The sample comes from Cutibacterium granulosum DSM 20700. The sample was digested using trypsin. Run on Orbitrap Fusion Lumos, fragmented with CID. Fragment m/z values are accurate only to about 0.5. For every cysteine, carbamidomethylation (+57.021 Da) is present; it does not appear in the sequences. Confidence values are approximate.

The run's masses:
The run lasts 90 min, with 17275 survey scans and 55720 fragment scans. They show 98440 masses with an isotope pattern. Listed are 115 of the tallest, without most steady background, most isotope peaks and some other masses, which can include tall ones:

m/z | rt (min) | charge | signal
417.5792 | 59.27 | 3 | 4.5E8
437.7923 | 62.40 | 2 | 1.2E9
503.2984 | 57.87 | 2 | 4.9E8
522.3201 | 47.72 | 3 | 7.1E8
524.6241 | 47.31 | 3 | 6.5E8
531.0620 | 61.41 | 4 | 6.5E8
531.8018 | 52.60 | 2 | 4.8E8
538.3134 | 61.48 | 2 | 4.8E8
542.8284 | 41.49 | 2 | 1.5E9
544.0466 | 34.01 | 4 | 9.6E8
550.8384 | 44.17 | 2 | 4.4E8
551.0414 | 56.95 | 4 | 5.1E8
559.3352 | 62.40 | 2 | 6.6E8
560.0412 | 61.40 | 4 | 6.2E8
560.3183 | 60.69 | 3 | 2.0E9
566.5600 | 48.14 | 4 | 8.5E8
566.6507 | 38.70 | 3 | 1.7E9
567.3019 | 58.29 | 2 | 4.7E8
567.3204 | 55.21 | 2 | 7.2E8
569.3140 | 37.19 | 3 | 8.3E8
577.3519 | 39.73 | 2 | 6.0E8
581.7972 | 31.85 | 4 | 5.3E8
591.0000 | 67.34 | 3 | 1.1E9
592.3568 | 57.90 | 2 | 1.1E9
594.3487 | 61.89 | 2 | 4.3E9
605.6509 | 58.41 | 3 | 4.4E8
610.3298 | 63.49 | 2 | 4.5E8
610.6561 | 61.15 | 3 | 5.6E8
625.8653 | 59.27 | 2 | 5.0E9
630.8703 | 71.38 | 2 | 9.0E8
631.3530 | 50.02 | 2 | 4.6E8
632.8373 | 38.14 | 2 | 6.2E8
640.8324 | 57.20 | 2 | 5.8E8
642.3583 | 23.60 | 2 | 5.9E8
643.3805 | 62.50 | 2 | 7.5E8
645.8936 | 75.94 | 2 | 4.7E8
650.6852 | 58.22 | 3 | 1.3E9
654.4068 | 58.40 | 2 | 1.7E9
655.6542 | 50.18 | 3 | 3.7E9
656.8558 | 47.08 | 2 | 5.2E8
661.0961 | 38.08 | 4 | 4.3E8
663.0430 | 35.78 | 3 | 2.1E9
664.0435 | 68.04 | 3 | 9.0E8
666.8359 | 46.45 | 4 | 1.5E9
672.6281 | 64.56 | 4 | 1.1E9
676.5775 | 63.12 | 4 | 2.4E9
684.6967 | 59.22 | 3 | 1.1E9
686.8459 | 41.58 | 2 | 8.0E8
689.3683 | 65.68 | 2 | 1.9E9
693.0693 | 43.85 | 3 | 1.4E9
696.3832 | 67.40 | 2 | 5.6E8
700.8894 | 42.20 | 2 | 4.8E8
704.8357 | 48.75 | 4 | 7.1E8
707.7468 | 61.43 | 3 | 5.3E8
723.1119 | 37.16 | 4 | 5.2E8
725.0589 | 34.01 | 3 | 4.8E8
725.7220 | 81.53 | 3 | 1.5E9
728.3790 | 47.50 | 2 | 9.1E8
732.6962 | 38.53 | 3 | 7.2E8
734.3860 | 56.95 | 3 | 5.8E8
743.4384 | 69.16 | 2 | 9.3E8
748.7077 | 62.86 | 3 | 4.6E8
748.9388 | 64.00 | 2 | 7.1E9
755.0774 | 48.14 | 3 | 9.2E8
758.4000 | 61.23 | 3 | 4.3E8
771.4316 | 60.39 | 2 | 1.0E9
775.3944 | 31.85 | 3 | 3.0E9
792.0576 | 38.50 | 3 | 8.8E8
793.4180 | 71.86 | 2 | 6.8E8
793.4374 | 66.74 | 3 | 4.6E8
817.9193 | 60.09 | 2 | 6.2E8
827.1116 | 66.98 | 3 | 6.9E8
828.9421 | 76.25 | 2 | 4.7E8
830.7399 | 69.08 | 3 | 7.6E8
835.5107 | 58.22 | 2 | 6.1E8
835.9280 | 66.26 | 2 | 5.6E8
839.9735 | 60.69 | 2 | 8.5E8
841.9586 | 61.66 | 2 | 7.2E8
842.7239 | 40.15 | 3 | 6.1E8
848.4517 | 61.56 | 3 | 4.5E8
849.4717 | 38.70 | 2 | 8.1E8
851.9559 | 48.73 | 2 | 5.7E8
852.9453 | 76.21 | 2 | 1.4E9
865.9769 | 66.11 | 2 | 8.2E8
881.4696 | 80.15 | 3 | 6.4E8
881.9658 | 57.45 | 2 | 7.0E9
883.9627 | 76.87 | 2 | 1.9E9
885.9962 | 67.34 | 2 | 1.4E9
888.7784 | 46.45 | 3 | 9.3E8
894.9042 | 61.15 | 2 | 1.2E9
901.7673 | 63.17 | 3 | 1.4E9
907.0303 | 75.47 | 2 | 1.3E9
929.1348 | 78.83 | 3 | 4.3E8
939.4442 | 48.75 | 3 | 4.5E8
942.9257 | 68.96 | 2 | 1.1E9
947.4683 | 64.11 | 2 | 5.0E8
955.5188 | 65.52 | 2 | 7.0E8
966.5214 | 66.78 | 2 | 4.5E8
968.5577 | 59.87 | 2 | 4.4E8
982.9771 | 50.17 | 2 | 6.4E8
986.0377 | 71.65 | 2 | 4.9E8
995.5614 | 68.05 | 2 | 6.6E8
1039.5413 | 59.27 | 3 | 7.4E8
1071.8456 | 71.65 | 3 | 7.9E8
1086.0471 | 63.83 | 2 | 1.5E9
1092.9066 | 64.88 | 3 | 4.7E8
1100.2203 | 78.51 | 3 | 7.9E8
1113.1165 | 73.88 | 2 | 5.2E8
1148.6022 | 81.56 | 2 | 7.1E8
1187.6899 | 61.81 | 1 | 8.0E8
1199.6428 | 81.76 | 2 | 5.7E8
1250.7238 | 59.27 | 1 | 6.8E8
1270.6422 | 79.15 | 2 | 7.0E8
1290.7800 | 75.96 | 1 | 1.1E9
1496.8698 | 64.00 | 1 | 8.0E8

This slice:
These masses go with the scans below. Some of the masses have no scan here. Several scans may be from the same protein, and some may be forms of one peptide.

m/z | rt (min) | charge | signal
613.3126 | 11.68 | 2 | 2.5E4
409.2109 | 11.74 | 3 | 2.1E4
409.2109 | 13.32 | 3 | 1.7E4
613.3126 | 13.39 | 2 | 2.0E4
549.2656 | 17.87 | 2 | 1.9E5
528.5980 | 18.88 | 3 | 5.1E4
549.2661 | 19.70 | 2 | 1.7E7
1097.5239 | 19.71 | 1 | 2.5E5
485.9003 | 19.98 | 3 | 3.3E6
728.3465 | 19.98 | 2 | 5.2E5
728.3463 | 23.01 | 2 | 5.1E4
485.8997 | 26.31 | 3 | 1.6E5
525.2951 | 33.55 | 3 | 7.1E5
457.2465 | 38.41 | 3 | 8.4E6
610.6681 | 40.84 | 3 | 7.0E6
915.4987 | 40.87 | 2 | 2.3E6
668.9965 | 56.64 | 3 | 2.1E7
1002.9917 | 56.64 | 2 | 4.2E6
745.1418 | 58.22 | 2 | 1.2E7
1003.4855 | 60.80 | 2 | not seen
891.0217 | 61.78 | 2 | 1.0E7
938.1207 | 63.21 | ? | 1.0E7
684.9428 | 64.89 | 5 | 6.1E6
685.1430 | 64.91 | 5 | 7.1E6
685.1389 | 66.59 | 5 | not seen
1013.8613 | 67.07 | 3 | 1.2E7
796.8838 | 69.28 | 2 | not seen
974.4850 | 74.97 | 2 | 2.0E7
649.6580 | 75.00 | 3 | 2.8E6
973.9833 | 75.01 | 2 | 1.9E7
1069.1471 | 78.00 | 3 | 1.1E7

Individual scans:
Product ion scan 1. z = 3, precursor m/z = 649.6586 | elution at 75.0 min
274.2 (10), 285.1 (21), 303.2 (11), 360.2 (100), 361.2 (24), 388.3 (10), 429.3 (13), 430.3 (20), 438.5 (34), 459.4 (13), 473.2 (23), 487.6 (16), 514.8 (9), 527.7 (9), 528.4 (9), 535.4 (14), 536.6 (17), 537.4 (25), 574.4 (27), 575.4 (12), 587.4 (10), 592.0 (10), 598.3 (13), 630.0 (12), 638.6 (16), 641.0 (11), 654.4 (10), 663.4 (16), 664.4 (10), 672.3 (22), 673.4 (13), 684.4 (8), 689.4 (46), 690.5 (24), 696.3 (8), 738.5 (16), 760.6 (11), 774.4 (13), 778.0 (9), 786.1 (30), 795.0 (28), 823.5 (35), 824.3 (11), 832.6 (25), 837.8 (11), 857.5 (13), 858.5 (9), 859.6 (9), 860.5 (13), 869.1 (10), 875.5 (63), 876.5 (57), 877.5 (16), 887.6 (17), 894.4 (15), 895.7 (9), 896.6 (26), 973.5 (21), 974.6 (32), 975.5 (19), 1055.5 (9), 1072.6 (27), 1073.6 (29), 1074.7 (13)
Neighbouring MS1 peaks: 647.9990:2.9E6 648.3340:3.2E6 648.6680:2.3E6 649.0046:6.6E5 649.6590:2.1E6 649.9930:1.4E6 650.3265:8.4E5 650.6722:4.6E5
Marked peaks: y2 +QR = 303.2 | y3 +G = 360.2 | y4 +L = 473.2 | y5 +T = 574.4 | y6 +D = 689.4 | y7 +W = 875.5 | y7^2 = 438.5 | y8 +V = 974.6 | y11^2 +GML = 638.6 | b5 = 429.3 | b7 +GW = 672.3 | b10 +GML = 973.5 | b11 +V = 1072.6 | b3 or y2-18 = 285.1 | y3 M+1 = 361.2 | y5 M+1 = 575.4 | y6 M+1 = 690.5 | y8 M+1 = 975.5
Peptide matches:
  GVQGSGWGMLVWDTLGQR [0.99]
Protein: Superoxide dismutase (H641_09648, U1ETJ6)

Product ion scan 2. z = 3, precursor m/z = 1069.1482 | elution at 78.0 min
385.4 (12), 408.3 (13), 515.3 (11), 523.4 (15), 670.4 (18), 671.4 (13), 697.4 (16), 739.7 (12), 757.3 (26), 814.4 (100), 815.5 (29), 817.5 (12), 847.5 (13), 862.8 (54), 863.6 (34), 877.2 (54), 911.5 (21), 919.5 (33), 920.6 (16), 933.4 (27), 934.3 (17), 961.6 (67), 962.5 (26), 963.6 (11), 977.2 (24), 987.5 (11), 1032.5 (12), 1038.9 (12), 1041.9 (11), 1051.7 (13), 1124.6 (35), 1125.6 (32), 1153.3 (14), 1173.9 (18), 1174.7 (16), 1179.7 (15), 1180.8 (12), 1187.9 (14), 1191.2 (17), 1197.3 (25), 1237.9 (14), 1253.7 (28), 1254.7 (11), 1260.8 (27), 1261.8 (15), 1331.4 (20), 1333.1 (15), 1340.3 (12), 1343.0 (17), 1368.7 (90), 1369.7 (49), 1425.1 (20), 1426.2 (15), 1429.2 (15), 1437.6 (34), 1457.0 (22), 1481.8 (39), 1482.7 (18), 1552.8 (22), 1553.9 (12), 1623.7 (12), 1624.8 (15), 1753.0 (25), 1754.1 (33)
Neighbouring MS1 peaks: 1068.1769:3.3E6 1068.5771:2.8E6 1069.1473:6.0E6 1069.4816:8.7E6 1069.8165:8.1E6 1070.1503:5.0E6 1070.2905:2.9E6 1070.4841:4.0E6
Marked peaks: y3 +NFK = 408.3 | y4 +D = 523.4 | y5 +F = 670.4 | y6 +S = 757.3 | y7 +G = 814.4 | y8 +F = 961.6 | y9 +Y = 1124.6 | y10 +E = 1253.7 | y11 +D = 1368.7 | y12 +I = 1481.8 | y13 +A = 1552.8 | y25^2 = 1331.4 | y27^2 +PN(deam) = 1437.6 | b18^2 = 862.8 | b19^2 +I = 919.5 | b20^2 +D = 977.2 | b21^2 +E = 1041.9 | b28^2 = 1457.0 | y7 M+1 = 815.5 | y8 M+1 = 962.5 | y10 M+1 = 1254.7 | y11 M+1 = 1369.7 | y12 M+1 = 1482.7 | y13 M+1 = 1553.9
Peptide matches:
  NMSPN(deam)GGGRPEGNELAAAIDEYFGSFDNFK [0.55]
  NMSPNGGGRPEGN(deam)ELAAAIDEYFGSFDNFK [0.20]
  N(deam)MSPNGGGRPEGNELAAAIDEYFGSFDNFK [0.15]
Protein: Superoxide dismutase (H641_09648, U1ETJ6)

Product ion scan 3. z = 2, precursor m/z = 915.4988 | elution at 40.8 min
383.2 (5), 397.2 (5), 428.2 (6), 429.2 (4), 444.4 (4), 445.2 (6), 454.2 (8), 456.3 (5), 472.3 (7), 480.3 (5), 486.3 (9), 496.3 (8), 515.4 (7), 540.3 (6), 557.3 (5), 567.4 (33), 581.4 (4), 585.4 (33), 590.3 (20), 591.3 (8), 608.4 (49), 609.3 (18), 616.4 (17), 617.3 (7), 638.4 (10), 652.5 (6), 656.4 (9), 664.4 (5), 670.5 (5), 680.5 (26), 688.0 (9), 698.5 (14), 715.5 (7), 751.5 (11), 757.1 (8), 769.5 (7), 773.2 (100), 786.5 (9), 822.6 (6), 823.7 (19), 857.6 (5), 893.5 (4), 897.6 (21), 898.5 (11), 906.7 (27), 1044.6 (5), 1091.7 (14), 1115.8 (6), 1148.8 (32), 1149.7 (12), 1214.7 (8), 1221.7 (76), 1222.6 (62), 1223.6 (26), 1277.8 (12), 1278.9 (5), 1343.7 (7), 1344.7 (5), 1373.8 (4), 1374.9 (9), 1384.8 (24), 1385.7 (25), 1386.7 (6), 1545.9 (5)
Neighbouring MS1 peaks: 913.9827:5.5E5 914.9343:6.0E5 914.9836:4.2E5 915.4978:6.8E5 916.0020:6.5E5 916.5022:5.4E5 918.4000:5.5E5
Marked peaks: y6 = 616.4 | y7 +V = 715.5 | y8 +A = 786.5 | y9 +A = 857.6 | y11 +PH = 1091.7 | y12 +G = 1148.8 | y13 +E = 1277.8 | y16^2 +PGI = 773.2 | y17^2 +T = 823.7 | b4 = 383.2 | b11 = 1044.6 | b12 +A = 1115.8 | b13 +V = 1214.7 | y7-17 = 698.5 | y8-17 = 769.5 | y14-17 = 1373.8 | b7-18 = 664.4 | prec-18^2 = 906.7 | y6 M+1 = 617.3 | y12 M+1 = 1149.7 | y13 M+1 = 1278.9
Peptide matches:
  ALTPGIEGPHAAVGAELAR [0.99]
Protein: Ribonuclease Y (rny, U1GNM6)

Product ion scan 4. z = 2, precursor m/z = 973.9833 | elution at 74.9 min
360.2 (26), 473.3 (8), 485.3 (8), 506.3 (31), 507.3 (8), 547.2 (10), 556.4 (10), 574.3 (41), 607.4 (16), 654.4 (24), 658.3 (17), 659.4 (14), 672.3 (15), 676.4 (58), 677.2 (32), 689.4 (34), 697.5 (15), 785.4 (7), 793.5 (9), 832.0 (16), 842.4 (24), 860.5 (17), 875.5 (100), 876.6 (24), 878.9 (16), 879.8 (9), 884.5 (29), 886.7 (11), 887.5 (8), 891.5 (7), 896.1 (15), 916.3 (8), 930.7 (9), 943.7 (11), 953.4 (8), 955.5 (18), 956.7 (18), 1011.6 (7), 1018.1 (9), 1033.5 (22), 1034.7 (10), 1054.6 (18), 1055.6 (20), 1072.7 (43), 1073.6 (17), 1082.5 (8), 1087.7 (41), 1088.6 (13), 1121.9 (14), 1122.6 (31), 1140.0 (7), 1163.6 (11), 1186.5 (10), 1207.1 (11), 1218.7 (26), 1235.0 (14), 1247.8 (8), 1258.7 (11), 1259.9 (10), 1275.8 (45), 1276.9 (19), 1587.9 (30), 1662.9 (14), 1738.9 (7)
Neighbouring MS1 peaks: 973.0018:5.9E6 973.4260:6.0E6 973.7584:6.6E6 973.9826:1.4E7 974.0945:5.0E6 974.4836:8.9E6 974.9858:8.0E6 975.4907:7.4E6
The same neutral mass as scan 1, in a different charge state and at about the same time. The peaks in common include scan 1's b7, b11, y3, y4, y5, y6 and y7.
Marked peaks: y3 +GQR = 360.2 | y4 +L = 473.3 | y5 +T = 574.3 | y6 +D = 689.4 | y7 +W = 875.5 | y9 +LV = 1087.7 | y10 +M = 1218.7 | y11 +G = 1275.8 | y15 = 1662.9 | y15^2 = 832.0 | y16^2 +Q = 896.1 | b7 = 672.3 | b9 +GM = 860.5 | b11 +LV = 1072.7 | b12 +W = 1258.7 | b15 +DTL = 1587.9 | y5-18 = 556.4 | b7-18 = 654.4 | b9-18 = 842.4 | b10-18 = 955.5 | b11-18 = 1054.6 | b11-17 = 1055.6 | y7 M+1 = 876.6 | b11 M+1 = 1073.6 | y9 M+1 = 1088.6 | y11 M+1 = 1276.9
Peptide matches:
  GVQGSGWGMLVWDTLGQR [0.99]
Protein: Superoxide dismutase (H641_09648, U1ETJ6)

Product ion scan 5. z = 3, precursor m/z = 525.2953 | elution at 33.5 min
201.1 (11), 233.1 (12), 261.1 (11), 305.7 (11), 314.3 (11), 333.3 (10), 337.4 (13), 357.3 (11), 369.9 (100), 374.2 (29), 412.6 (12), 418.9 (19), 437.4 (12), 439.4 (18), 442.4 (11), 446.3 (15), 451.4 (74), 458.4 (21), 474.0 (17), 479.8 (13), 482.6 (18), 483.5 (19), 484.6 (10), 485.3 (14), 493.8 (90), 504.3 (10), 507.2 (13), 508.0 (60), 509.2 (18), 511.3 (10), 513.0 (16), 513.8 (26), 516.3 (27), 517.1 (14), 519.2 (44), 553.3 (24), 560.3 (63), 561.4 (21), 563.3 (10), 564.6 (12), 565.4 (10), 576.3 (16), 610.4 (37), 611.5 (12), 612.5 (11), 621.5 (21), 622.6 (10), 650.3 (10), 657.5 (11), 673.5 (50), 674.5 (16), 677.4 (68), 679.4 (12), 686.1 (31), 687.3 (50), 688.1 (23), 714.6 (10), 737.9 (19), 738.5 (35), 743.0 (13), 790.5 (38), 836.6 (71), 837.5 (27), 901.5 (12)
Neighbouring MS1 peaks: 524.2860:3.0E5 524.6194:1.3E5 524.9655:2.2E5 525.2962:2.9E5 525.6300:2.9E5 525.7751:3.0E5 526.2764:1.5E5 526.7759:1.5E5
Marked peaks: y3 +EGK = 333.3 | y4 +I = 446.3 | y5 +N = 560.3 | y6 +I = 673.5 | y6^2 = 337.4 | y7 +Y = 836.6 | y7^2 = 418.9 | y12^2 = 687.3 | b3 +VTR = 357.3 | b5 +PG = 511.3 | b6 +V = 610.4 | b6^2 = 305.7 | b7 +Q = 738.5 | b7^2 = 369.9 | b8 +Y = 901.5 | b8^2 = 451.4 | b9^2 +I = 508.0 | b11^2 +NI = 621.5 | b12^2 +E = 686.1 | b13^2 +G = 714.6 | b4-17 = 437.4 | y5 M+1 = 561.4 | b6 M+1 = 611.5 | y6 M+1 = 674.5 | y7 M+1 = 837.5
Peptide matches:
  VTRPGVQYINIEGK [0.99]
Protein: Triacylglycerol lipase (H641_09942, U1F7E2)

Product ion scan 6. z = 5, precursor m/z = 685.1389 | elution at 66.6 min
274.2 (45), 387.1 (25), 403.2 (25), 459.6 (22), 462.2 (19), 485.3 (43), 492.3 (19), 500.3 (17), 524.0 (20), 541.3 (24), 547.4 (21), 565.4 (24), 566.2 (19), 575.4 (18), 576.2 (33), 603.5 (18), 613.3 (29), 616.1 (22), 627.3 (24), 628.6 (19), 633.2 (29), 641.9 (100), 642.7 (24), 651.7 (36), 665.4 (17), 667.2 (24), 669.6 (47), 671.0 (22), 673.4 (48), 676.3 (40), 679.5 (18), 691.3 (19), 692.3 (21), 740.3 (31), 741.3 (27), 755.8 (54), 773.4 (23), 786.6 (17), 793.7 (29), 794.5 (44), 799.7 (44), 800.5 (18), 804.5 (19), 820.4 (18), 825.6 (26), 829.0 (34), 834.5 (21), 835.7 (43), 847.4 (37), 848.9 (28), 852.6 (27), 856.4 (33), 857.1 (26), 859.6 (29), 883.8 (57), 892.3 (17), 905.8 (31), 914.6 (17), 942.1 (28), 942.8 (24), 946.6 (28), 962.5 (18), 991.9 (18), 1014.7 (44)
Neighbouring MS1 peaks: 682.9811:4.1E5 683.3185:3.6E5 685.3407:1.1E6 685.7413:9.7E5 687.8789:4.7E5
Marked peaks: y11^2 = 641.9 | y14^2 +FNL = 829.0 | y17^3 +DYA = 669.6 | b7 = 691.3 | b8 +I = 804.5 | b10^2 +NQ = 524.0 | b16^2 = 883.8 | y3-18 = 462.2 | y21^3 or b23^3 = 835.7
Peptide matches:
  DKGDFGAINQLEKDYAFNLGGHIN(deam)HSVFWK [0.60]
  DKGDFGAINQLEKDYAFN(deam)LGGHINHSVFWK [0.15]
Protein: Superoxide dismutase (H641_09648, U1ETJ6), if the peptide is right

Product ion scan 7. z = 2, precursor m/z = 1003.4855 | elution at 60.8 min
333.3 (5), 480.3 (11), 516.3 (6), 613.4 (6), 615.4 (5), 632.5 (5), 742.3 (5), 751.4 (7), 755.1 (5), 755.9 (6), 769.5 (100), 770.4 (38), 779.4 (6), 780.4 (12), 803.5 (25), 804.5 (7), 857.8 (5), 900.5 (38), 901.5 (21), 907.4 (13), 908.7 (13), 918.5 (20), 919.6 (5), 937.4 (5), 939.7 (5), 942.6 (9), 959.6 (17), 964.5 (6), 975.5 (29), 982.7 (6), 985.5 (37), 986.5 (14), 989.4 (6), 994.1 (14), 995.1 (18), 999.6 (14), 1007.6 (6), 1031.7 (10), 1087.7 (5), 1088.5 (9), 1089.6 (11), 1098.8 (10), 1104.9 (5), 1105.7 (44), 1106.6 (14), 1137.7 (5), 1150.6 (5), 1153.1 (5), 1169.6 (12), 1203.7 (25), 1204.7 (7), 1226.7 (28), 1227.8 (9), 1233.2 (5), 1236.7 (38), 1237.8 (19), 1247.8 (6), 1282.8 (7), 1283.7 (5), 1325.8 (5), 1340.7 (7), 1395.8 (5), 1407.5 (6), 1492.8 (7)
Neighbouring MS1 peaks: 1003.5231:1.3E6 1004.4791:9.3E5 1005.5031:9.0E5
Marked peaks: y2 +WK = 333.3 | y3 +F = 480.3 | y6 +HSV = 803.5 | y7 +N(deam) = 918.5 | y8 +I = 1031.7 | y8^2 = 516.3 | y10^2 +GH = 613.4 | y11 +G = 1282.8 | y12 +L = 1395.8 | b9 = 975.5 | b10 +I = 1088.5 | b11 +N(deam) = 1203.7 | b12 +H = 1340.7 | y7-18 = 900.5 | y9-18 = 1150.6 | y13-17 = 1492.8 | y6 M+1 = 804.5 | y7 M+1 = 919.6 | b11 M+1 = 1204.7 | y11 M+1 = 1283.7
Peptide matches:
  DYAFNLGGHIN(deam)HSVFWK [0.99]
Protein: Superoxide dismutase (H641_09648, U1ETJ6)

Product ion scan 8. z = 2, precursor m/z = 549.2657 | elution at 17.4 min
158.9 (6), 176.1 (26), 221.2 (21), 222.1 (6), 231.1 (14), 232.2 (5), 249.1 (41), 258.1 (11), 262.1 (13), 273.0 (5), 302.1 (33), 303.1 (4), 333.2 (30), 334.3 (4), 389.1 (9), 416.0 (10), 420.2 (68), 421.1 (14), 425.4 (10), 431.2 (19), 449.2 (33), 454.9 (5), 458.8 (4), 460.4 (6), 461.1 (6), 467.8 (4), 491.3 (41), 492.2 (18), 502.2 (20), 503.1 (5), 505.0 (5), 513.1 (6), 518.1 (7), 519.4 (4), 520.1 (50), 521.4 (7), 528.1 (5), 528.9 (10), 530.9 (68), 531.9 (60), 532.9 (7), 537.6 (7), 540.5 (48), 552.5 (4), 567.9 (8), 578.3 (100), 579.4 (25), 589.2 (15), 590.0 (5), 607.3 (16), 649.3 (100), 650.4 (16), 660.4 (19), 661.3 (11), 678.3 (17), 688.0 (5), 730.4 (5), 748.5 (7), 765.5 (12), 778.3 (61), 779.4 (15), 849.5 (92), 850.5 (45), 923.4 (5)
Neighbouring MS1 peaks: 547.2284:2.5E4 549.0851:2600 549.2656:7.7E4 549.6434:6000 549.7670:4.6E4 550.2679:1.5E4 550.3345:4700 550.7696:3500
Marked peaks: y2 +SR = 262.1 | y3 +A = 333.2 | y4 +S = 420.2 | y5 +A = 491.3 | y6 +S = 578.3 | y7 +A = 649.3 | y8 +E = 778.3 | y9 +A = 849.5 | y9^2 = 425.4 | b2 +FT = 249.1 | b4 +AE = 449.2 | b5 +A = 520.1 | b6 +S = 607.3 | b7 +A = 678.3 | b8 +S = 765.5 | b10 +AS = 923.4 | b2-18 = 231.1 | b3-18 = 302.1 | b4-18 = 431.2 | b5-18 = 502.2 | b6-18 = 589.2 | b7-18 = 660.4 | a2 = 221.2 | prec-18^2 = 540.5 | y4 M+1 = 421.1 | y5 M+1 = 492.2 | b5-18 M+1 = 503.1 | y6 M+1 = 579.4 | y7 M+1 = 650.4 | b7-18 M+1 = 661.3 | y8 M+1 = 779.4 | y9 M+1 = 850.5
Peptide matches:
  FTAEASASASR [0.99]
Protein: CTP synthase (pyrG, U1GHT5)

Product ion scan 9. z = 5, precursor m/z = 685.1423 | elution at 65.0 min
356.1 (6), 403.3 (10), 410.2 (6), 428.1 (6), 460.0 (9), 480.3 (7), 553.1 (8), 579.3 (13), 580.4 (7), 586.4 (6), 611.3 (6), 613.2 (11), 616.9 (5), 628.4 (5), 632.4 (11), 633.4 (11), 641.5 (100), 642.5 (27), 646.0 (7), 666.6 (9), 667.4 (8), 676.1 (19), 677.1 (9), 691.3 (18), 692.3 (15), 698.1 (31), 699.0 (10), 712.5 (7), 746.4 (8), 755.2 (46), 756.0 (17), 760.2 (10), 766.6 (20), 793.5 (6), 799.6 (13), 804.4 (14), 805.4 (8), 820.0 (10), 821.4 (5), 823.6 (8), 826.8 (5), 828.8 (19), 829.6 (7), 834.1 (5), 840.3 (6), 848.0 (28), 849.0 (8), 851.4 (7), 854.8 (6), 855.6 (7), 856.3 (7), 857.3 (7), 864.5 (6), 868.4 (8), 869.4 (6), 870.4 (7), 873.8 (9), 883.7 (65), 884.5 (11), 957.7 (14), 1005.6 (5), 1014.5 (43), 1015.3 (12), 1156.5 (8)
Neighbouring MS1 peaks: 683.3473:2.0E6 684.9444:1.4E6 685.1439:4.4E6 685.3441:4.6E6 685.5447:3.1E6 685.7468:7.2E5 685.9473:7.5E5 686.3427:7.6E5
Marked peaks: y3 +FWK = 480.3 | y4 +V = 579.3 | y5 +S = 666.6 | y11^2 = 641.5 | y12^2 +L = 698.1 | y15^2 +AFN(deam) = 864.5 | y19^3 = 755.2 | b7 = 691.3 | b8 +I = 804.4 | b9^2 +N = 460.0 | b14^2 = 766.6 | b15^2 +Y = 848.0 | b16^2 +A = 883.7 | b18^2 +FN(deam) = 1014.5 | y22^3 or b24^3 = 873.8 | b8 M+1 = 805.4
Peptide matches:
  DKGDFGAINQLEKDYAFN(deam)LGGHINHSVFWK [0.60]
  DKGDFGAINQLEKDYAFNLGGHINHSVFWK selected as M+1 [0.20]
Protein: Superoxide dismutase (H641_09648, U1ETJ6), if the peptide is right

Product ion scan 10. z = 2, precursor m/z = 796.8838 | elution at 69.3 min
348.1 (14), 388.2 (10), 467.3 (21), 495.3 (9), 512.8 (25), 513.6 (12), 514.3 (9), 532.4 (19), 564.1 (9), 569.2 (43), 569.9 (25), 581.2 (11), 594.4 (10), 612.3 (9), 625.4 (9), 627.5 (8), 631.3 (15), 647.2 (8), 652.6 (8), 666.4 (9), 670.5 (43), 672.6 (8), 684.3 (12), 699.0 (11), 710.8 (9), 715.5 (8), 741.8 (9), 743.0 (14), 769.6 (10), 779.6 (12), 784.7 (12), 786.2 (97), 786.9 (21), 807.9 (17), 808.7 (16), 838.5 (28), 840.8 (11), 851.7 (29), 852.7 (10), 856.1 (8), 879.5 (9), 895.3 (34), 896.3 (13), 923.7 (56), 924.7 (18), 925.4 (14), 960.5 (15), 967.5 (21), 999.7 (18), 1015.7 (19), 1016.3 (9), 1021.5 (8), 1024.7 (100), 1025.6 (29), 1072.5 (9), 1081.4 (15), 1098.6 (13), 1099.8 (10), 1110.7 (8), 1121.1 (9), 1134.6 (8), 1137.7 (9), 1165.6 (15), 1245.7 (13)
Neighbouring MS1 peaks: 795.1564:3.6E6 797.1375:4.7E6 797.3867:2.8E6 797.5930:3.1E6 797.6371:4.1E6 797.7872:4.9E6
Marked peaks: -
Peptide matches: not identified

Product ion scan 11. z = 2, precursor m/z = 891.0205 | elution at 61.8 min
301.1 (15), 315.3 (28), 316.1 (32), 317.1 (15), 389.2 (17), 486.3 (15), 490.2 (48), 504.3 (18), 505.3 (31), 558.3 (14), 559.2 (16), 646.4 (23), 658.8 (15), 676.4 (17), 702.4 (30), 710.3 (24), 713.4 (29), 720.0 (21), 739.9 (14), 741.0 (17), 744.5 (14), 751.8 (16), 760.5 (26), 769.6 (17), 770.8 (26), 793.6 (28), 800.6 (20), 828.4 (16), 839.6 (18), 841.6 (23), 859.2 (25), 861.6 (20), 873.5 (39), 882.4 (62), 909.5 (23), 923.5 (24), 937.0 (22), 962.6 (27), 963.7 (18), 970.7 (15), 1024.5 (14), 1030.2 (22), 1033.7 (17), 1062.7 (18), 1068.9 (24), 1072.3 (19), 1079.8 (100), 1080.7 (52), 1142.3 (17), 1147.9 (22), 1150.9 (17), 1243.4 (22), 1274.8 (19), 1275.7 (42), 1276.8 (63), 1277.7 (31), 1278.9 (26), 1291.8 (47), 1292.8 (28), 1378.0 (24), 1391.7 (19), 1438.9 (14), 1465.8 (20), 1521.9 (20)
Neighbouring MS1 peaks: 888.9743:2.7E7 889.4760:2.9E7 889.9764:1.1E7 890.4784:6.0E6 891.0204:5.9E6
Marked peaks: y7 = 713.4 | y10 +PLR = 1079.8 | y12 +PD = 1291.8 | y12^2 = 646.4 | y13 +F = 1438.9 | y13^2 = 720.0 | b4 = 490.2 | b6 +PD = 702.4 | b12 = 1378.0 | b14 +GS = 1521.9 | y5-17 = 486.3 | y10-17 = 1062.7 | y12-17 = 1274.8 | a3 = 315.3 | prec-18^2 = 882.4 | y10 M+1 = 1080.7 | y12 M+1 = 1292.8
Peptide matches:
  ITQFPDPLRPIVGSLK [0.90]
Protein: Ribonuclease Y (rny, U1GNM6)

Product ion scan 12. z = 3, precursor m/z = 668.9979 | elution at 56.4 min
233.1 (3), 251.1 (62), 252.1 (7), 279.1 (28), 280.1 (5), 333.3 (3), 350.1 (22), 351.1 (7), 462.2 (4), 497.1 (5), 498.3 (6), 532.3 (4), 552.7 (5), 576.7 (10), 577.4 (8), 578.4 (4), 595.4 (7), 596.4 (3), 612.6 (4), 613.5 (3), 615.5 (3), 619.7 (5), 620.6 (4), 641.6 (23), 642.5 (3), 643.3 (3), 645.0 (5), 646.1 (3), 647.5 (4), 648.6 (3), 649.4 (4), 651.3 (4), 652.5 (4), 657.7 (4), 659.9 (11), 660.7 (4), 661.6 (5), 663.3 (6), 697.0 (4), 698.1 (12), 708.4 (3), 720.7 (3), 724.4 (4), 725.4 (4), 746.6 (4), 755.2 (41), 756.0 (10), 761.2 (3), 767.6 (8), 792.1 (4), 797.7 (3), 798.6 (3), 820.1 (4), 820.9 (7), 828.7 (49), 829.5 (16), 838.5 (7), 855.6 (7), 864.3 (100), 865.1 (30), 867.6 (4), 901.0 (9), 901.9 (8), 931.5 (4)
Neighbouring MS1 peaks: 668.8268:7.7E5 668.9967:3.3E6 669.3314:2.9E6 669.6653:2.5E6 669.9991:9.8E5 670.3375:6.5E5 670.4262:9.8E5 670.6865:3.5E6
Marked peaks: y2 +WK = 333.3 | y11^2 = 641.6 | y12^2 +L = 698.1 | y13^2 +N = 755.2 | y14^2 +F = 828.7 | y15^2 +A = 864.3 | y15^3 = 576.7 | b2 +DY = 279.1 | b3 +A = 350.1 | b4 +F = 497.1 | b6 +NL = 724.4 | b8 +GG = 838.5 | a2 = 251.1 | b3 M+1 = 351.1
Peptide matches:
  DYAFNLGGHINHSVFWK [0.99]
Protein: Superoxide dismutase (H641_09648, U1ETJ6)

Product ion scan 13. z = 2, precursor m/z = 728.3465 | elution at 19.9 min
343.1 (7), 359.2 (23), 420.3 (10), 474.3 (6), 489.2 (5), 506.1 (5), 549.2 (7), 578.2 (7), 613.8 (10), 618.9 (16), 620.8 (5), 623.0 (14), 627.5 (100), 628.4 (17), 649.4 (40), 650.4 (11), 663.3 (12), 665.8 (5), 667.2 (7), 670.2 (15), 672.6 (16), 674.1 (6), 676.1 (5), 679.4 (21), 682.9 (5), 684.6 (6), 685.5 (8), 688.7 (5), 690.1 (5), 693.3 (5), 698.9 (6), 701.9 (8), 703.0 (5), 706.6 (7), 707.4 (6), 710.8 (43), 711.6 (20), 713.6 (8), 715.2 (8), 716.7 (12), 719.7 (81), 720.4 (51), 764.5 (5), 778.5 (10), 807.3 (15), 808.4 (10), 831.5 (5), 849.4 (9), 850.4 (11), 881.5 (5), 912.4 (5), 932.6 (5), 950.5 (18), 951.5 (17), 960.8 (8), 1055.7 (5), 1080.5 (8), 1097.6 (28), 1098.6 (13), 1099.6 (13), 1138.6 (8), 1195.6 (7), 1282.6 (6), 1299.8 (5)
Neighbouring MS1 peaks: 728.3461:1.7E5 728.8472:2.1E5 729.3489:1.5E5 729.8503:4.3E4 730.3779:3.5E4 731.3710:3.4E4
Against scan 8, the neutral mass is about 358.16 Da heavier. Recurring here: scan 8's y4, y6, y7, y8 and y9. Moved by the same mass: that scan's b4 to 807.3 (b7 here).
Marked peaks: y4 = 420.3 | y6 +SA = 578.2 | y7 +A = 649.4 | y8 +E = 778.5 | y9 +A = 849.4 | y10 +T = 950.5 | y11 +F = 1097.6 | y12^2 +R = 627.5 | b3 +SDR = 359.2 | b7 = 807.3 | y5-17 = 474.3 | y9-18 = 831.5 | y10-18 = 932.6 | y11-17 = 1080.5 | b4-17 = 489.2 | a8 = 850.4 | prec-18^2 = 719.7 | b7 M+1 = 808.4 | y11 M+1 = 1098.6
Peptide matches:
  SDRFTAEASASASR [0.99]
Protein: CTP synthase (pyrG, U1GHT5)

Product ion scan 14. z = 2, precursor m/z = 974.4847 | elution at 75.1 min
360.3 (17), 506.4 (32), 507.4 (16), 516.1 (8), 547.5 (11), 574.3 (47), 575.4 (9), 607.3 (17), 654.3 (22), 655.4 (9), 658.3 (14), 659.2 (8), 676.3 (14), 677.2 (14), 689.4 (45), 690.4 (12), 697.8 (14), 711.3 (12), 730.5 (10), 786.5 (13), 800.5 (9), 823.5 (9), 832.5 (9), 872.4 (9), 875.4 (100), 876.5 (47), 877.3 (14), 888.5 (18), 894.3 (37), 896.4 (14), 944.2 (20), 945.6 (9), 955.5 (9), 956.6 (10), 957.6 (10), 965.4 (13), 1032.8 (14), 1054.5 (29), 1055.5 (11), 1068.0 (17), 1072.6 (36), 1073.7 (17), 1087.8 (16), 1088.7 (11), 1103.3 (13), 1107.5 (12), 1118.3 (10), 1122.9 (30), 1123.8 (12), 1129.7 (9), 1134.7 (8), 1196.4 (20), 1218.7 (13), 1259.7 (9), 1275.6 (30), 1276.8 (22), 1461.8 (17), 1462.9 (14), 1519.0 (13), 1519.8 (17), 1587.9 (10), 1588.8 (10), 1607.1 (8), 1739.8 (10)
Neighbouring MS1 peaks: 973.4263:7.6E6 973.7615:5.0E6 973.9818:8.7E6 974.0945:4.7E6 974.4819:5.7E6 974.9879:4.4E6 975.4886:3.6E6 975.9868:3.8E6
Marked peaks: y3 +GQR = 360.3 | y5 +TL = 574.3 | y6 +D = 689.4 | y7 +W = 875.4 | y9 +LV = 1087.8 | y10 +M = 1218.7 | y11 +G = 1275.6 | y12 +W = 1461.8 | b11 = 1072.6 | b7-18 = 654.3 | b8-18 = 711.3 | b10-18 = 955.5 | b11-18 = 1054.5 | y17^2 or a10 = 945.6 | y8-18 or b10-17 = 956.6 | b15 or y14-18 = 1587.9 | y5 M+1 = 575.4 | b7-18 M+1 = 655.4 | y6 M+1 = 690.4 | y7 M+1 = 876.5 | b11 M+1 = 1073.7 | y9 M+1 = 1088.7 | y11 M+1 = 1276.8 | y12 M+1 = 1462.9
Peptide matches:
  GVQGSGWGMLVWDTLGQR selected as M+1 [0.99]
Protein: Superoxide dismutase (H641_09648, U1ETJ6)

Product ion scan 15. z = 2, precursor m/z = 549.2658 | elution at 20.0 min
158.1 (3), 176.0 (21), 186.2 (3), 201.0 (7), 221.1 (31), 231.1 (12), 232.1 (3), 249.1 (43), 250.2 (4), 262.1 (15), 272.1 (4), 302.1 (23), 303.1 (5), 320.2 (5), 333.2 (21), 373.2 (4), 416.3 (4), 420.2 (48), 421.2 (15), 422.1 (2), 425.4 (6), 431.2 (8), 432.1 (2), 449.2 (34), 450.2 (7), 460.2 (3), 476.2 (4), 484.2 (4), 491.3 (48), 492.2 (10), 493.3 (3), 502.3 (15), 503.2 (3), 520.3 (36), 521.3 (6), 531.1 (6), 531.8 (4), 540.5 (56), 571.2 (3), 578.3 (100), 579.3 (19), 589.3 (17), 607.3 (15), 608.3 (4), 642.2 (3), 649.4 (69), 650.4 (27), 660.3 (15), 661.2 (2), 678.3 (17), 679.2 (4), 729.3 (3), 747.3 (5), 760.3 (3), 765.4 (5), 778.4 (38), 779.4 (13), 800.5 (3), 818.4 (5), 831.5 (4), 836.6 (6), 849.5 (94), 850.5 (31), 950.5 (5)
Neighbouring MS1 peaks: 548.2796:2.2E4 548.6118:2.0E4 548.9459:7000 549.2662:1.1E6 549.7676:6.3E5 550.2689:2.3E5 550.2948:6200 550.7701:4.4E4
The same precursor as scan 8, but 3 min later. The peaks in common include that scan's y3, y4, y5, y6, y7, y8, y9 and y9^2.
Marked peaks: y2 +SR = 262.1 | y3 +A = 333.2 | y4 +S = 420.2 | y5 +A = 491.3 | y6 +S = 578.3 | y7 +A = 649.4 | y8 +E = 778.4 | y9 +A = 849.5 | y9^2 = 425.4 | y10 +T = 950.5 | b2 +FT = 249.1 | b3 +A = 320.2 | b4 +E = 449.2 | b5 +A = 520.3 | b6 +S = 607.3 | b7 +A = 678.3 | b8 +S = 765.4 | y1-17 = 158.1 | y8-18 = 760.3 | y9-18 = 831.5 | b2-18 = 231.1 | b3-18 = 302.1 | b4-18 = 431.2 | b5-18 = 502.3 | b6-18 = 589.3 | b7-18 = 660.3 | b8-18 = 747.3 | b9-18 = 818.4 | a2 = 221.1 | prec-18^2 = 540.5 | b4-18 M+1 = 432.1 | b4 M+1 = 450.2 | y5 M+1 = 492.2 | b5-18 M+1 = 503.2 | b5 M+1 = 521.3 | y6 M+1 = 579.3 | b6 M+1 = 608.3 | y7 M+1 = 650.4 | b7-18 M+1 = 661.2 | b7 M+1 = 679.2 | y8 M+1 = 779.4 | y9 M+1 = 850.5
Peptide matches:
  FTAEASASASR [0.99]
Protein: CTP synthase (pyrG, U1GHT5)

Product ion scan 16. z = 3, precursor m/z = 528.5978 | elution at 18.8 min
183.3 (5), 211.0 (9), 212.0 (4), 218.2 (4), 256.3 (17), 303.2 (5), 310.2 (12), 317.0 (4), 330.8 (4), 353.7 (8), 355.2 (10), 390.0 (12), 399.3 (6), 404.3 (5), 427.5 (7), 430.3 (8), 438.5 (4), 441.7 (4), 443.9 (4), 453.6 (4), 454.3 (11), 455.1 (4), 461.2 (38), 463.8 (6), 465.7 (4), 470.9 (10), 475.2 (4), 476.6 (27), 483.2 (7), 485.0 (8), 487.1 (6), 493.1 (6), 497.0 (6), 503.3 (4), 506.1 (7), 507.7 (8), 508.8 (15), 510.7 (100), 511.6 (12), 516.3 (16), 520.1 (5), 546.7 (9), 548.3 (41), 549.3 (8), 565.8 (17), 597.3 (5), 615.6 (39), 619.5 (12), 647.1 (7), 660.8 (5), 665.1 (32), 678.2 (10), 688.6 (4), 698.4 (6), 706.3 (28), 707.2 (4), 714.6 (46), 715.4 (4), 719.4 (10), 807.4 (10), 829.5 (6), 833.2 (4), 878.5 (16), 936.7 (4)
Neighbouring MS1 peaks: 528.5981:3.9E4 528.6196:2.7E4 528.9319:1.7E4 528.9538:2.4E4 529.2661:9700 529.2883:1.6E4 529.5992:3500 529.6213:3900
Compared with scan 13, this peptide measures about 128.09 Da heavier. Recurring here: that scan's b7. Shifted by that mass: scan 13's y4 to 548.3 (y5 here), y6 to 706.3 (y7 here).
Marked peaks: y2 +RK = 303.2 | y3 +S = 390.0 | y4 +A = 461.2 | y5 +S = 548.3 | y6 +A = 619.5 | y6^2 = 310.2 | y7 +S = 706.3 | y7^2 = 353.7 | b4 = 506.1 | b6 +TA = 678.2 | b7 +E = 807.4 | b7^2 = 404.3 | b8 +A = 878.5 | b9^2 +S = 483.2 | b14^2 = 719.4 | y5 M+1 = 549.3 | y7 M+1 = 707.2
Peptide matches:
  SDRFTAEASASASRK [0.99]
Protein: CTP synthase (pyrG, U1GHT5)

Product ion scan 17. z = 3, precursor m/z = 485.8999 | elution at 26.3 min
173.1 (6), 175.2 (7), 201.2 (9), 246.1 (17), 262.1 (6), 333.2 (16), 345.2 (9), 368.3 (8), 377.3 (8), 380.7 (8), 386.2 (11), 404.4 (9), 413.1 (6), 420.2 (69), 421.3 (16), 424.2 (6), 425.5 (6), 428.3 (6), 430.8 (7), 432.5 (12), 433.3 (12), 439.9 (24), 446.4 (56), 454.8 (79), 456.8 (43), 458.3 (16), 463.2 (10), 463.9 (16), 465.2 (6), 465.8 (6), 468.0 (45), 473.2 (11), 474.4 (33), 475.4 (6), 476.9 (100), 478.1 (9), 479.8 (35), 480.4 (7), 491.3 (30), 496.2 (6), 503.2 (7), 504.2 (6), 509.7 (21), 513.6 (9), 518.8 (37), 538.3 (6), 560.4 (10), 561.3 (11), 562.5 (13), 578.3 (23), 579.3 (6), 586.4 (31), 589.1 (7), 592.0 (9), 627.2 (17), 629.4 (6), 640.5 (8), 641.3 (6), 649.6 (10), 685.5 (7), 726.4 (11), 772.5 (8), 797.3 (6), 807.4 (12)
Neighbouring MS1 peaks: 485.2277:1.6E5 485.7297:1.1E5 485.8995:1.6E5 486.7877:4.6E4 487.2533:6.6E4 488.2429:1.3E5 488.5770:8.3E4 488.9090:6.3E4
Same neutral mass as scan 13, at another charge, but 6 min later. Shared peaks include that scan's b7, y4 and y6.
Marked peaks: y3 +ASR = 333.2 | y4 +S = 420.2 | y5 +A = 491.3 | y5^2 = 246.1 | y6 +S = 578.3 | b7 = 807.4 | b7^2 = 404.4 | b8^2 +A = 439.9 | b10^2 +SA = 518.8 | b11^2 +S = 562.5 | y5-18 = 473.2 | y6-17 = 561.3 | y8-18^2 = 380.7 | b9-18^2 = 474.4 | y4 M+1 = 421.3
Peptide matches:
  SDRFTAEASASASR [0.99]
Protein: CTP synthase (pyrG, U1GHT5)

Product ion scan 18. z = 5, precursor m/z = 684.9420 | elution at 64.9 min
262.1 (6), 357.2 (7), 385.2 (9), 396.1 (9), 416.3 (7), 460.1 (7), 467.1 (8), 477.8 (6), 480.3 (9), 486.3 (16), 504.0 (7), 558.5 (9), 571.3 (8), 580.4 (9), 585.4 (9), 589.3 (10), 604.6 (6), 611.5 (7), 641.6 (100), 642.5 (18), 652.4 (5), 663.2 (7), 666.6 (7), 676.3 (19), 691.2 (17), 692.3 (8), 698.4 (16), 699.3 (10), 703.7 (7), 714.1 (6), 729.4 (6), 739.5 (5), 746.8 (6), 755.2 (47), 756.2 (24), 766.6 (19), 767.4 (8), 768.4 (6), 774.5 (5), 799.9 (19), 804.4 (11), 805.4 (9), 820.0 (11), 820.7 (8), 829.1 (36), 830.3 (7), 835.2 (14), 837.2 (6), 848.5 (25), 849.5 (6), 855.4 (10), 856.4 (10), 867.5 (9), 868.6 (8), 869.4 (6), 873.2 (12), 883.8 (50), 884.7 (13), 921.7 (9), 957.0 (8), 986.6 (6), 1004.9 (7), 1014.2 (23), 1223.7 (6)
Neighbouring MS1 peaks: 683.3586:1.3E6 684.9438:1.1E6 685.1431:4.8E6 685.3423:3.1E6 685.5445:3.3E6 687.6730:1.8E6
Marked peaks: y3 +FWK = 480.3 | y11^2 = 641.6 | y21^3 = 835.2 | y22^3 +N = 873.2 | b4 = 416.3 | b7 +FGA = 691.2 | b8 +I = 804.4 | b11^2 +NQL = 580.4 | b14^2 +EKD = 766.6 | b16^2 +YA = 883.8 | b17^2 +F = 957.0 | b18^2 +N = 1014.2 | b7 M+1 = 692.3
Peptide matches:
  DKGDFGAINQLEKDYAFNLGGHINHSVFWK [0.90]
Protein: Superoxide dismutase (H641_09648, U1ETJ6)

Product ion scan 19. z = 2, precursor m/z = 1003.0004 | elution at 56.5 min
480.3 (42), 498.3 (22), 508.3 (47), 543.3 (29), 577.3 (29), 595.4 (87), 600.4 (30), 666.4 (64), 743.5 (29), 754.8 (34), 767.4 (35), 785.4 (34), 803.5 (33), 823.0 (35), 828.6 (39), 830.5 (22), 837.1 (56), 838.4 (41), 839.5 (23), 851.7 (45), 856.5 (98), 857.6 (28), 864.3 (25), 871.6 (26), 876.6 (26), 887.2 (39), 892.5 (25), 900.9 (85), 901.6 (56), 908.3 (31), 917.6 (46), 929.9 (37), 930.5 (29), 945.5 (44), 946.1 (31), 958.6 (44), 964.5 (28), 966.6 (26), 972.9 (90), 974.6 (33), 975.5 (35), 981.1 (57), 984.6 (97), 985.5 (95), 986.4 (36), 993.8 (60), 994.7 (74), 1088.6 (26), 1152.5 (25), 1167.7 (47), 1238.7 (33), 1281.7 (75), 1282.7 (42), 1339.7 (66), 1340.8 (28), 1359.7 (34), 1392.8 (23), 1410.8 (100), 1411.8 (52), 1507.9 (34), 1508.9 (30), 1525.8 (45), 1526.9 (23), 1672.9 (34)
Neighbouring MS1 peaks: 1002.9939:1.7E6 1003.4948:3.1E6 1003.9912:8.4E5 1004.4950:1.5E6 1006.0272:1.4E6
Same neutral mass as scan 12, at another charge and at about the same time. The peaks in common include that scan's b8, y14^2 and y15^2.
Marked peaks: y3 +FWK = 480.3 | y5 +SV = 666.4 | y6 +H = 803.5 | y7 +N = 917.6 | y9 +HI = 1167.7 | y11 +GG = 1281.7 | y13 +NL = 1508.9 | y14^2 +F = 828.6 | y15^2 +A = 864.3 | b8 = 838.4 | b9 +H = 975.5 | b10 +I = 1088.6 | b12 +NH = 1339.7 | b14 +SV = 1525.8 | b15 +F = 1672.9 | b15^2 = 837.1 | prec-18^2 = 993.8 | b8 M+1 = 839.5 | y11 M+1 = 1282.7 | b12 M+1 = 1340.8 | b14 M+1 = 1526.9
Peptide matches:
  DYAFNLGGHINHSVFWK [0.90]
Protein: Superoxide dismutase (H641_09648, U1ETJ6)

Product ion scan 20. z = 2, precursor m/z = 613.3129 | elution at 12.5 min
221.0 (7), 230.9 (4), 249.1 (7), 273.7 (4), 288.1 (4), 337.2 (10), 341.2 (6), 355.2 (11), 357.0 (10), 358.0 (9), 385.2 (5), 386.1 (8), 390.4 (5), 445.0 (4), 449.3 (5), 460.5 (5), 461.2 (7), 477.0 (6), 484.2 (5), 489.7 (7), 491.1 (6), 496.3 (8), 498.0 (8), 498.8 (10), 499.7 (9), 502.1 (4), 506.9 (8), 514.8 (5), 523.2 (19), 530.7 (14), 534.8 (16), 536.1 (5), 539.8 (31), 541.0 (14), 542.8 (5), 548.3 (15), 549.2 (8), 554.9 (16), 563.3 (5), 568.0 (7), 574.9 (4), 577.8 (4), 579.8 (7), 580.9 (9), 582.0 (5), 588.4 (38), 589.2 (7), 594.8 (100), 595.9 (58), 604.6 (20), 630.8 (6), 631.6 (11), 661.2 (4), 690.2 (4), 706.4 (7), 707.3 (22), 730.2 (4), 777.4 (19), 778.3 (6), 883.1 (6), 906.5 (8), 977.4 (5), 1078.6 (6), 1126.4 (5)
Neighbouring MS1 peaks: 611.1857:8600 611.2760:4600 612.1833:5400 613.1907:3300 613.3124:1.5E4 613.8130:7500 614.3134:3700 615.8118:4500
Relative to scan 15, this peptide measures about 128.09 Da heavier. Shared peaks include scan 15's b2 and b4. Moved by the same mass: that scan's y2 to 390.4 (y3 here), y3 to 461.2 (y4 here), y4 to 548.3 (y5 here), y6 to 706.4 (y7 here), y7 to 777.4 (y8 here).
Marked peaks: y3 +SRK = 390.4 | y4 +A = 461.2 | y5 +S = 548.3 | y7 +SA = 706.4 | y8 +A = 777.4 | y9 +E = 906.5 | y10 +A = 977.4 | y11 +T = 1078.6 | y11^2 = 539.8 | b2 +FT = 249.1 | b4 +AE = 449.3 | a2 = 221.0 | prec-18^2 = 604.6 | y8 M+1 = 778.3
Peptide matches:
  FTAEASASASRK [0.99]
Protein: CTP synthase (pyrG, U1GHT5)

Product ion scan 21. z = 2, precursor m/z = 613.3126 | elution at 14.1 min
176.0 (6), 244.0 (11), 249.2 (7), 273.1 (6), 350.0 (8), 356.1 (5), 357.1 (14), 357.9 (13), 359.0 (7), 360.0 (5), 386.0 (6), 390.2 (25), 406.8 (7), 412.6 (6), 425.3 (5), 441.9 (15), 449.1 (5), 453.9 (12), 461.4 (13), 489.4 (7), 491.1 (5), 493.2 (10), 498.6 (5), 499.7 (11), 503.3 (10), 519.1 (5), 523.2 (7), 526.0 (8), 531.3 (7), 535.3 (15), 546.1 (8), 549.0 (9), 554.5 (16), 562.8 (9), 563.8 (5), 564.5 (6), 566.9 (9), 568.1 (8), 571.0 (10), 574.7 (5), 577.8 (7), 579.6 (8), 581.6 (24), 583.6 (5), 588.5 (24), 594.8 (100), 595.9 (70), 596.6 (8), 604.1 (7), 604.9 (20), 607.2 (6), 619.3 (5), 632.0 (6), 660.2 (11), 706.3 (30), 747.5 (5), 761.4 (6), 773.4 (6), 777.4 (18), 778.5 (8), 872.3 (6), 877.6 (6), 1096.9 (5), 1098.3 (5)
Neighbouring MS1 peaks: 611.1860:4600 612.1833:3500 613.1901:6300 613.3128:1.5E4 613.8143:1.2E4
Same precursor as scan 20, but 2 min later. The peaks in common include that scan's b2, b4, y3, y4, y7 and y8.
Marked peaks: y3 +SRK = 390.2 | y4 +A = 461.4 | y6 +AS = 619.3 | y7 +S = 706.3 | y8 +A = 777.4 | y9^2 +E = 453.9 | y10^2 +A = 489.4 | b2 +FT = 249.2 | b4 +AE = 449.1 | b6 +AS = 607.2 | b7-18 = 660.2 | y8 M+1 = 778.5
Peptide matches:
  FTAEASASASRK [0.99]
Protein: CTP synthase (pyrG, U1GHT5)

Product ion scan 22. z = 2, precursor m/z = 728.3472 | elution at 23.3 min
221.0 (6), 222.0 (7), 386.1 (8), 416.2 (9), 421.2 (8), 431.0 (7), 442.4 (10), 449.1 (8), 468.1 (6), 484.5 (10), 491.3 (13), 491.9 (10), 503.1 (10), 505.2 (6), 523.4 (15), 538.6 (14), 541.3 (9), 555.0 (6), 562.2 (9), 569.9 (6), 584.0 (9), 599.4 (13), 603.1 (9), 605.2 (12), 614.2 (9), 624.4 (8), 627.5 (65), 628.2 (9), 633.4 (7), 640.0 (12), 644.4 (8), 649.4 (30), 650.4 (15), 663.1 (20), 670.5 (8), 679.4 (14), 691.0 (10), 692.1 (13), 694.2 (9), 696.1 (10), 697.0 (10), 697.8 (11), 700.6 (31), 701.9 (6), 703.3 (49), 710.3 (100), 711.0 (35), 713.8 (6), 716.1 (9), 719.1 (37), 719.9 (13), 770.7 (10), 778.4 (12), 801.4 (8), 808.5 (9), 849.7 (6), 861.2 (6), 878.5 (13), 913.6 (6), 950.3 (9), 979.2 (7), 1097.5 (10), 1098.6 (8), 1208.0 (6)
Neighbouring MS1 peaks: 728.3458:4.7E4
The same precursor as scan 13, but 3 min later. Shared peaks include that scan's y7, y8, y9, y10, y11 and y12^2.
Marked peaks: y5 = 491.3 | y7 +AS = 649.4 | y8 +E = 778.4 | y9 +A = 849.7 | y10 +T = 950.3 | y11 +F = 1097.5 | y12^2 +R = 627.5 | b8 = 878.5 | b8-17 = 861.2 | prec-18^2 = 719.1 | y11 M+1 = 1098.6
Peptide matches:
  SDRFTAEASASASR [0.99]
Protein: CTP synthase (pyrG, U1GHT5)

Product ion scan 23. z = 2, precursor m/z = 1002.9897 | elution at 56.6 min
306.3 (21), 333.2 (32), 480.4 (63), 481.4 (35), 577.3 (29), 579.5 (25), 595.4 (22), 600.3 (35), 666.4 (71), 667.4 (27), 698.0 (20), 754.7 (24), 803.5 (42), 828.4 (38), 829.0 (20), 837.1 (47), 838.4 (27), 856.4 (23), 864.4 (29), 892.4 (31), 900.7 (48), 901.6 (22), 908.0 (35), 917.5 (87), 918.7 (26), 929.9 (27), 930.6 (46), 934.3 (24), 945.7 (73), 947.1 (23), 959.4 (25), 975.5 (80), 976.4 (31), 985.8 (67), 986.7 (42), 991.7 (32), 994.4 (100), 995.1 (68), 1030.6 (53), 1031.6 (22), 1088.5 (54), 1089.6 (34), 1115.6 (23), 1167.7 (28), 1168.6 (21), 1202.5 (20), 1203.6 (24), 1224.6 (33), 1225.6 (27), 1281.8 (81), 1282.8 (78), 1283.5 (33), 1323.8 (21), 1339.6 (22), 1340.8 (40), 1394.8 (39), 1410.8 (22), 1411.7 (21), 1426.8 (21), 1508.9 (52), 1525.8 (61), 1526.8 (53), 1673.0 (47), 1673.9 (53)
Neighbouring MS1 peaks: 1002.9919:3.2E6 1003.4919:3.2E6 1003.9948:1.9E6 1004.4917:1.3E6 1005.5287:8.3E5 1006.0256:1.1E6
Same neutral mass as scan 12, at another charge and at about the same time. Shared peaks include that scan's y2, y12^2 and y14^2.
Marked peaks: y2 +WK = 333.2 | y3 +F = 480.4 | y4 +V = 579.5 | y5 +S = 666.4 | y6 +H = 803.5 | y7 +N = 917.5 | y8 +I = 1030.6 | y9 +H = 1167.7 | y10 +G = 1224.6 | y11 +G = 1281.8 | y12 +L = 1394.8 | y12^2 = 698.0 | y13 +N = 1508.9 | y14^2 +F = 828.4 | y16^2 +YA = 945.7 | b9 = 975.5 | b10 +I = 1088.5 | b11 +N = 1202.5 | b12 +H = 1339.6 | b13 +S = 1426.8 | b14 +V = 1525.8 | b15 +F = 1673.0 | b15^2 = 837.1 | prec-18^2 = 994.4 | y5 M+1 = 667.4 | y7 M+1 = 918.7 | b9 M+1 = 976.4 | y8 M+1 = 1031.6 | b10 M+1 = 1089.6 | y9 M+1 = 1168.6 | y10 M+1 = 1225.6 | y11 M+1 = 1282.8 | b14 M+1 = 1526.8 | b15 M+1 = 1673.9
Peptide matches:
  DYAFNLGGHINHSVFWK [0.99]
Protein: Superoxide dismutase (H641_09648, U1ETJ6)

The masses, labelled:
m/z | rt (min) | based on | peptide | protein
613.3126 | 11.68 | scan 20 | FTAEASASASRK | pyrG
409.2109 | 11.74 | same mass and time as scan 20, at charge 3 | FTAEASASASRK | pyrG
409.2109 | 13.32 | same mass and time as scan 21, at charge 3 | FTAEASASASRK | pyrG
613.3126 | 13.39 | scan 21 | FTAEASASASRK | pyrG
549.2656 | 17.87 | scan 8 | FTAEASASASR | pyrG
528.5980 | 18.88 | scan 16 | SDRFTAEASASASRK | pyrG
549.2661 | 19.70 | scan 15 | FTAEASASASR | pyrG
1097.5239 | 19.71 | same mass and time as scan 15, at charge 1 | FTAEASASASR | pyrG
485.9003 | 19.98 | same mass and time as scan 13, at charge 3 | SDRFTAEASASASR | pyrG
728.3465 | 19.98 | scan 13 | SDRFTAEASASASR | pyrG
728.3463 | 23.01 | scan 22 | SDRFTAEASASASR | pyrG
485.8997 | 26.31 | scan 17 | SDRFTAEASASASR | pyrG
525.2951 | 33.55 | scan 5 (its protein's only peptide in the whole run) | VTRPGVQYINIEGK | Triacylglycerol lipase (U1F7E2) (rests on one peptide)
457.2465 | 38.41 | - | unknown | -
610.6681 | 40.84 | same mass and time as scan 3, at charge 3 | ALTPGIEGPHAAVGAELAR | rny
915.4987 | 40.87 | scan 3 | ALTPGIEGPHAAVGAELAR | rny
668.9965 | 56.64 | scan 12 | DYAFNLGGHINHSVFWK | Superoxide dismutase (U1ETJ6)
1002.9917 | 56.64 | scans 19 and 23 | DYAFNLGGHINHSVFWK | Superoxide dismutase (U1ETJ6)
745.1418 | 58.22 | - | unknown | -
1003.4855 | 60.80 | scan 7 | DYAFNLGGHIN(deam)HSVFWK | Superoxide dismutase (U1ETJ6)
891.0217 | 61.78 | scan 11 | ITQFPDPLRPIVGSLK | rny
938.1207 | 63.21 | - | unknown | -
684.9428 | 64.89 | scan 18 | DKGDFGAINQLEKDYAFNLGGHINHSVFWK | Superoxide dismutase (U1ETJ6)
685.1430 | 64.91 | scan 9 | DKGDFGAINQLEKDYAFN(deam)LGGHINHSVFWK (uncertain) | Superoxide dismutase (U1ETJ6), if the peptide is right
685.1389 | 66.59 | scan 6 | DKGDFGAINQLEKDYAFNLGGHIN(deam)HSVFWK (uncertain) | Superoxide dismutase (U1ETJ6), if the peptide is right
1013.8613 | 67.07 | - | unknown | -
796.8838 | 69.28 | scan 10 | unknown | -
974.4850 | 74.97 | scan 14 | GVQGSGWGMLVWDTLGQR selected as M+1 | Superoxide dismutase (U1ETJ6)
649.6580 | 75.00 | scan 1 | GVQGSGWGMLVWDTLGQR | Superoxide dismutase (U1ETJ6)
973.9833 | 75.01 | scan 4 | GVQGSGWGMLVWDTLGQR | Superoxide dismutase (U1ETJ6)
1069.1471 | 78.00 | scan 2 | NMSPN(deam)GGGRPEGNELAAAIDEYFGSFDNFK (site uncertain) | Superoxide dismutase (U1ETJ6)

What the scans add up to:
- Scans 1, 2, 4, 7, 12, 14, 18, 19 and 23: 4 peptides of Superoxide dismutase (H641_09648, U1ETJ6). These scans cover residues 52-111 and 120-137 of its 205 residues. Scans 6 and 9 may belong here too.
- Scans 3 and 11: 2 peptides of Ribonuclease Y (rny, U1GNM6). These scans cover residues 276-291 and 337-355 of its 490 residues.
- Scans 8, 13, 15, 16, 17, 20, 21 and 22: 4 peptides of CTP synthase (pyrG, U1GHT5). These scans cover residues 556-570 of its 574 residues.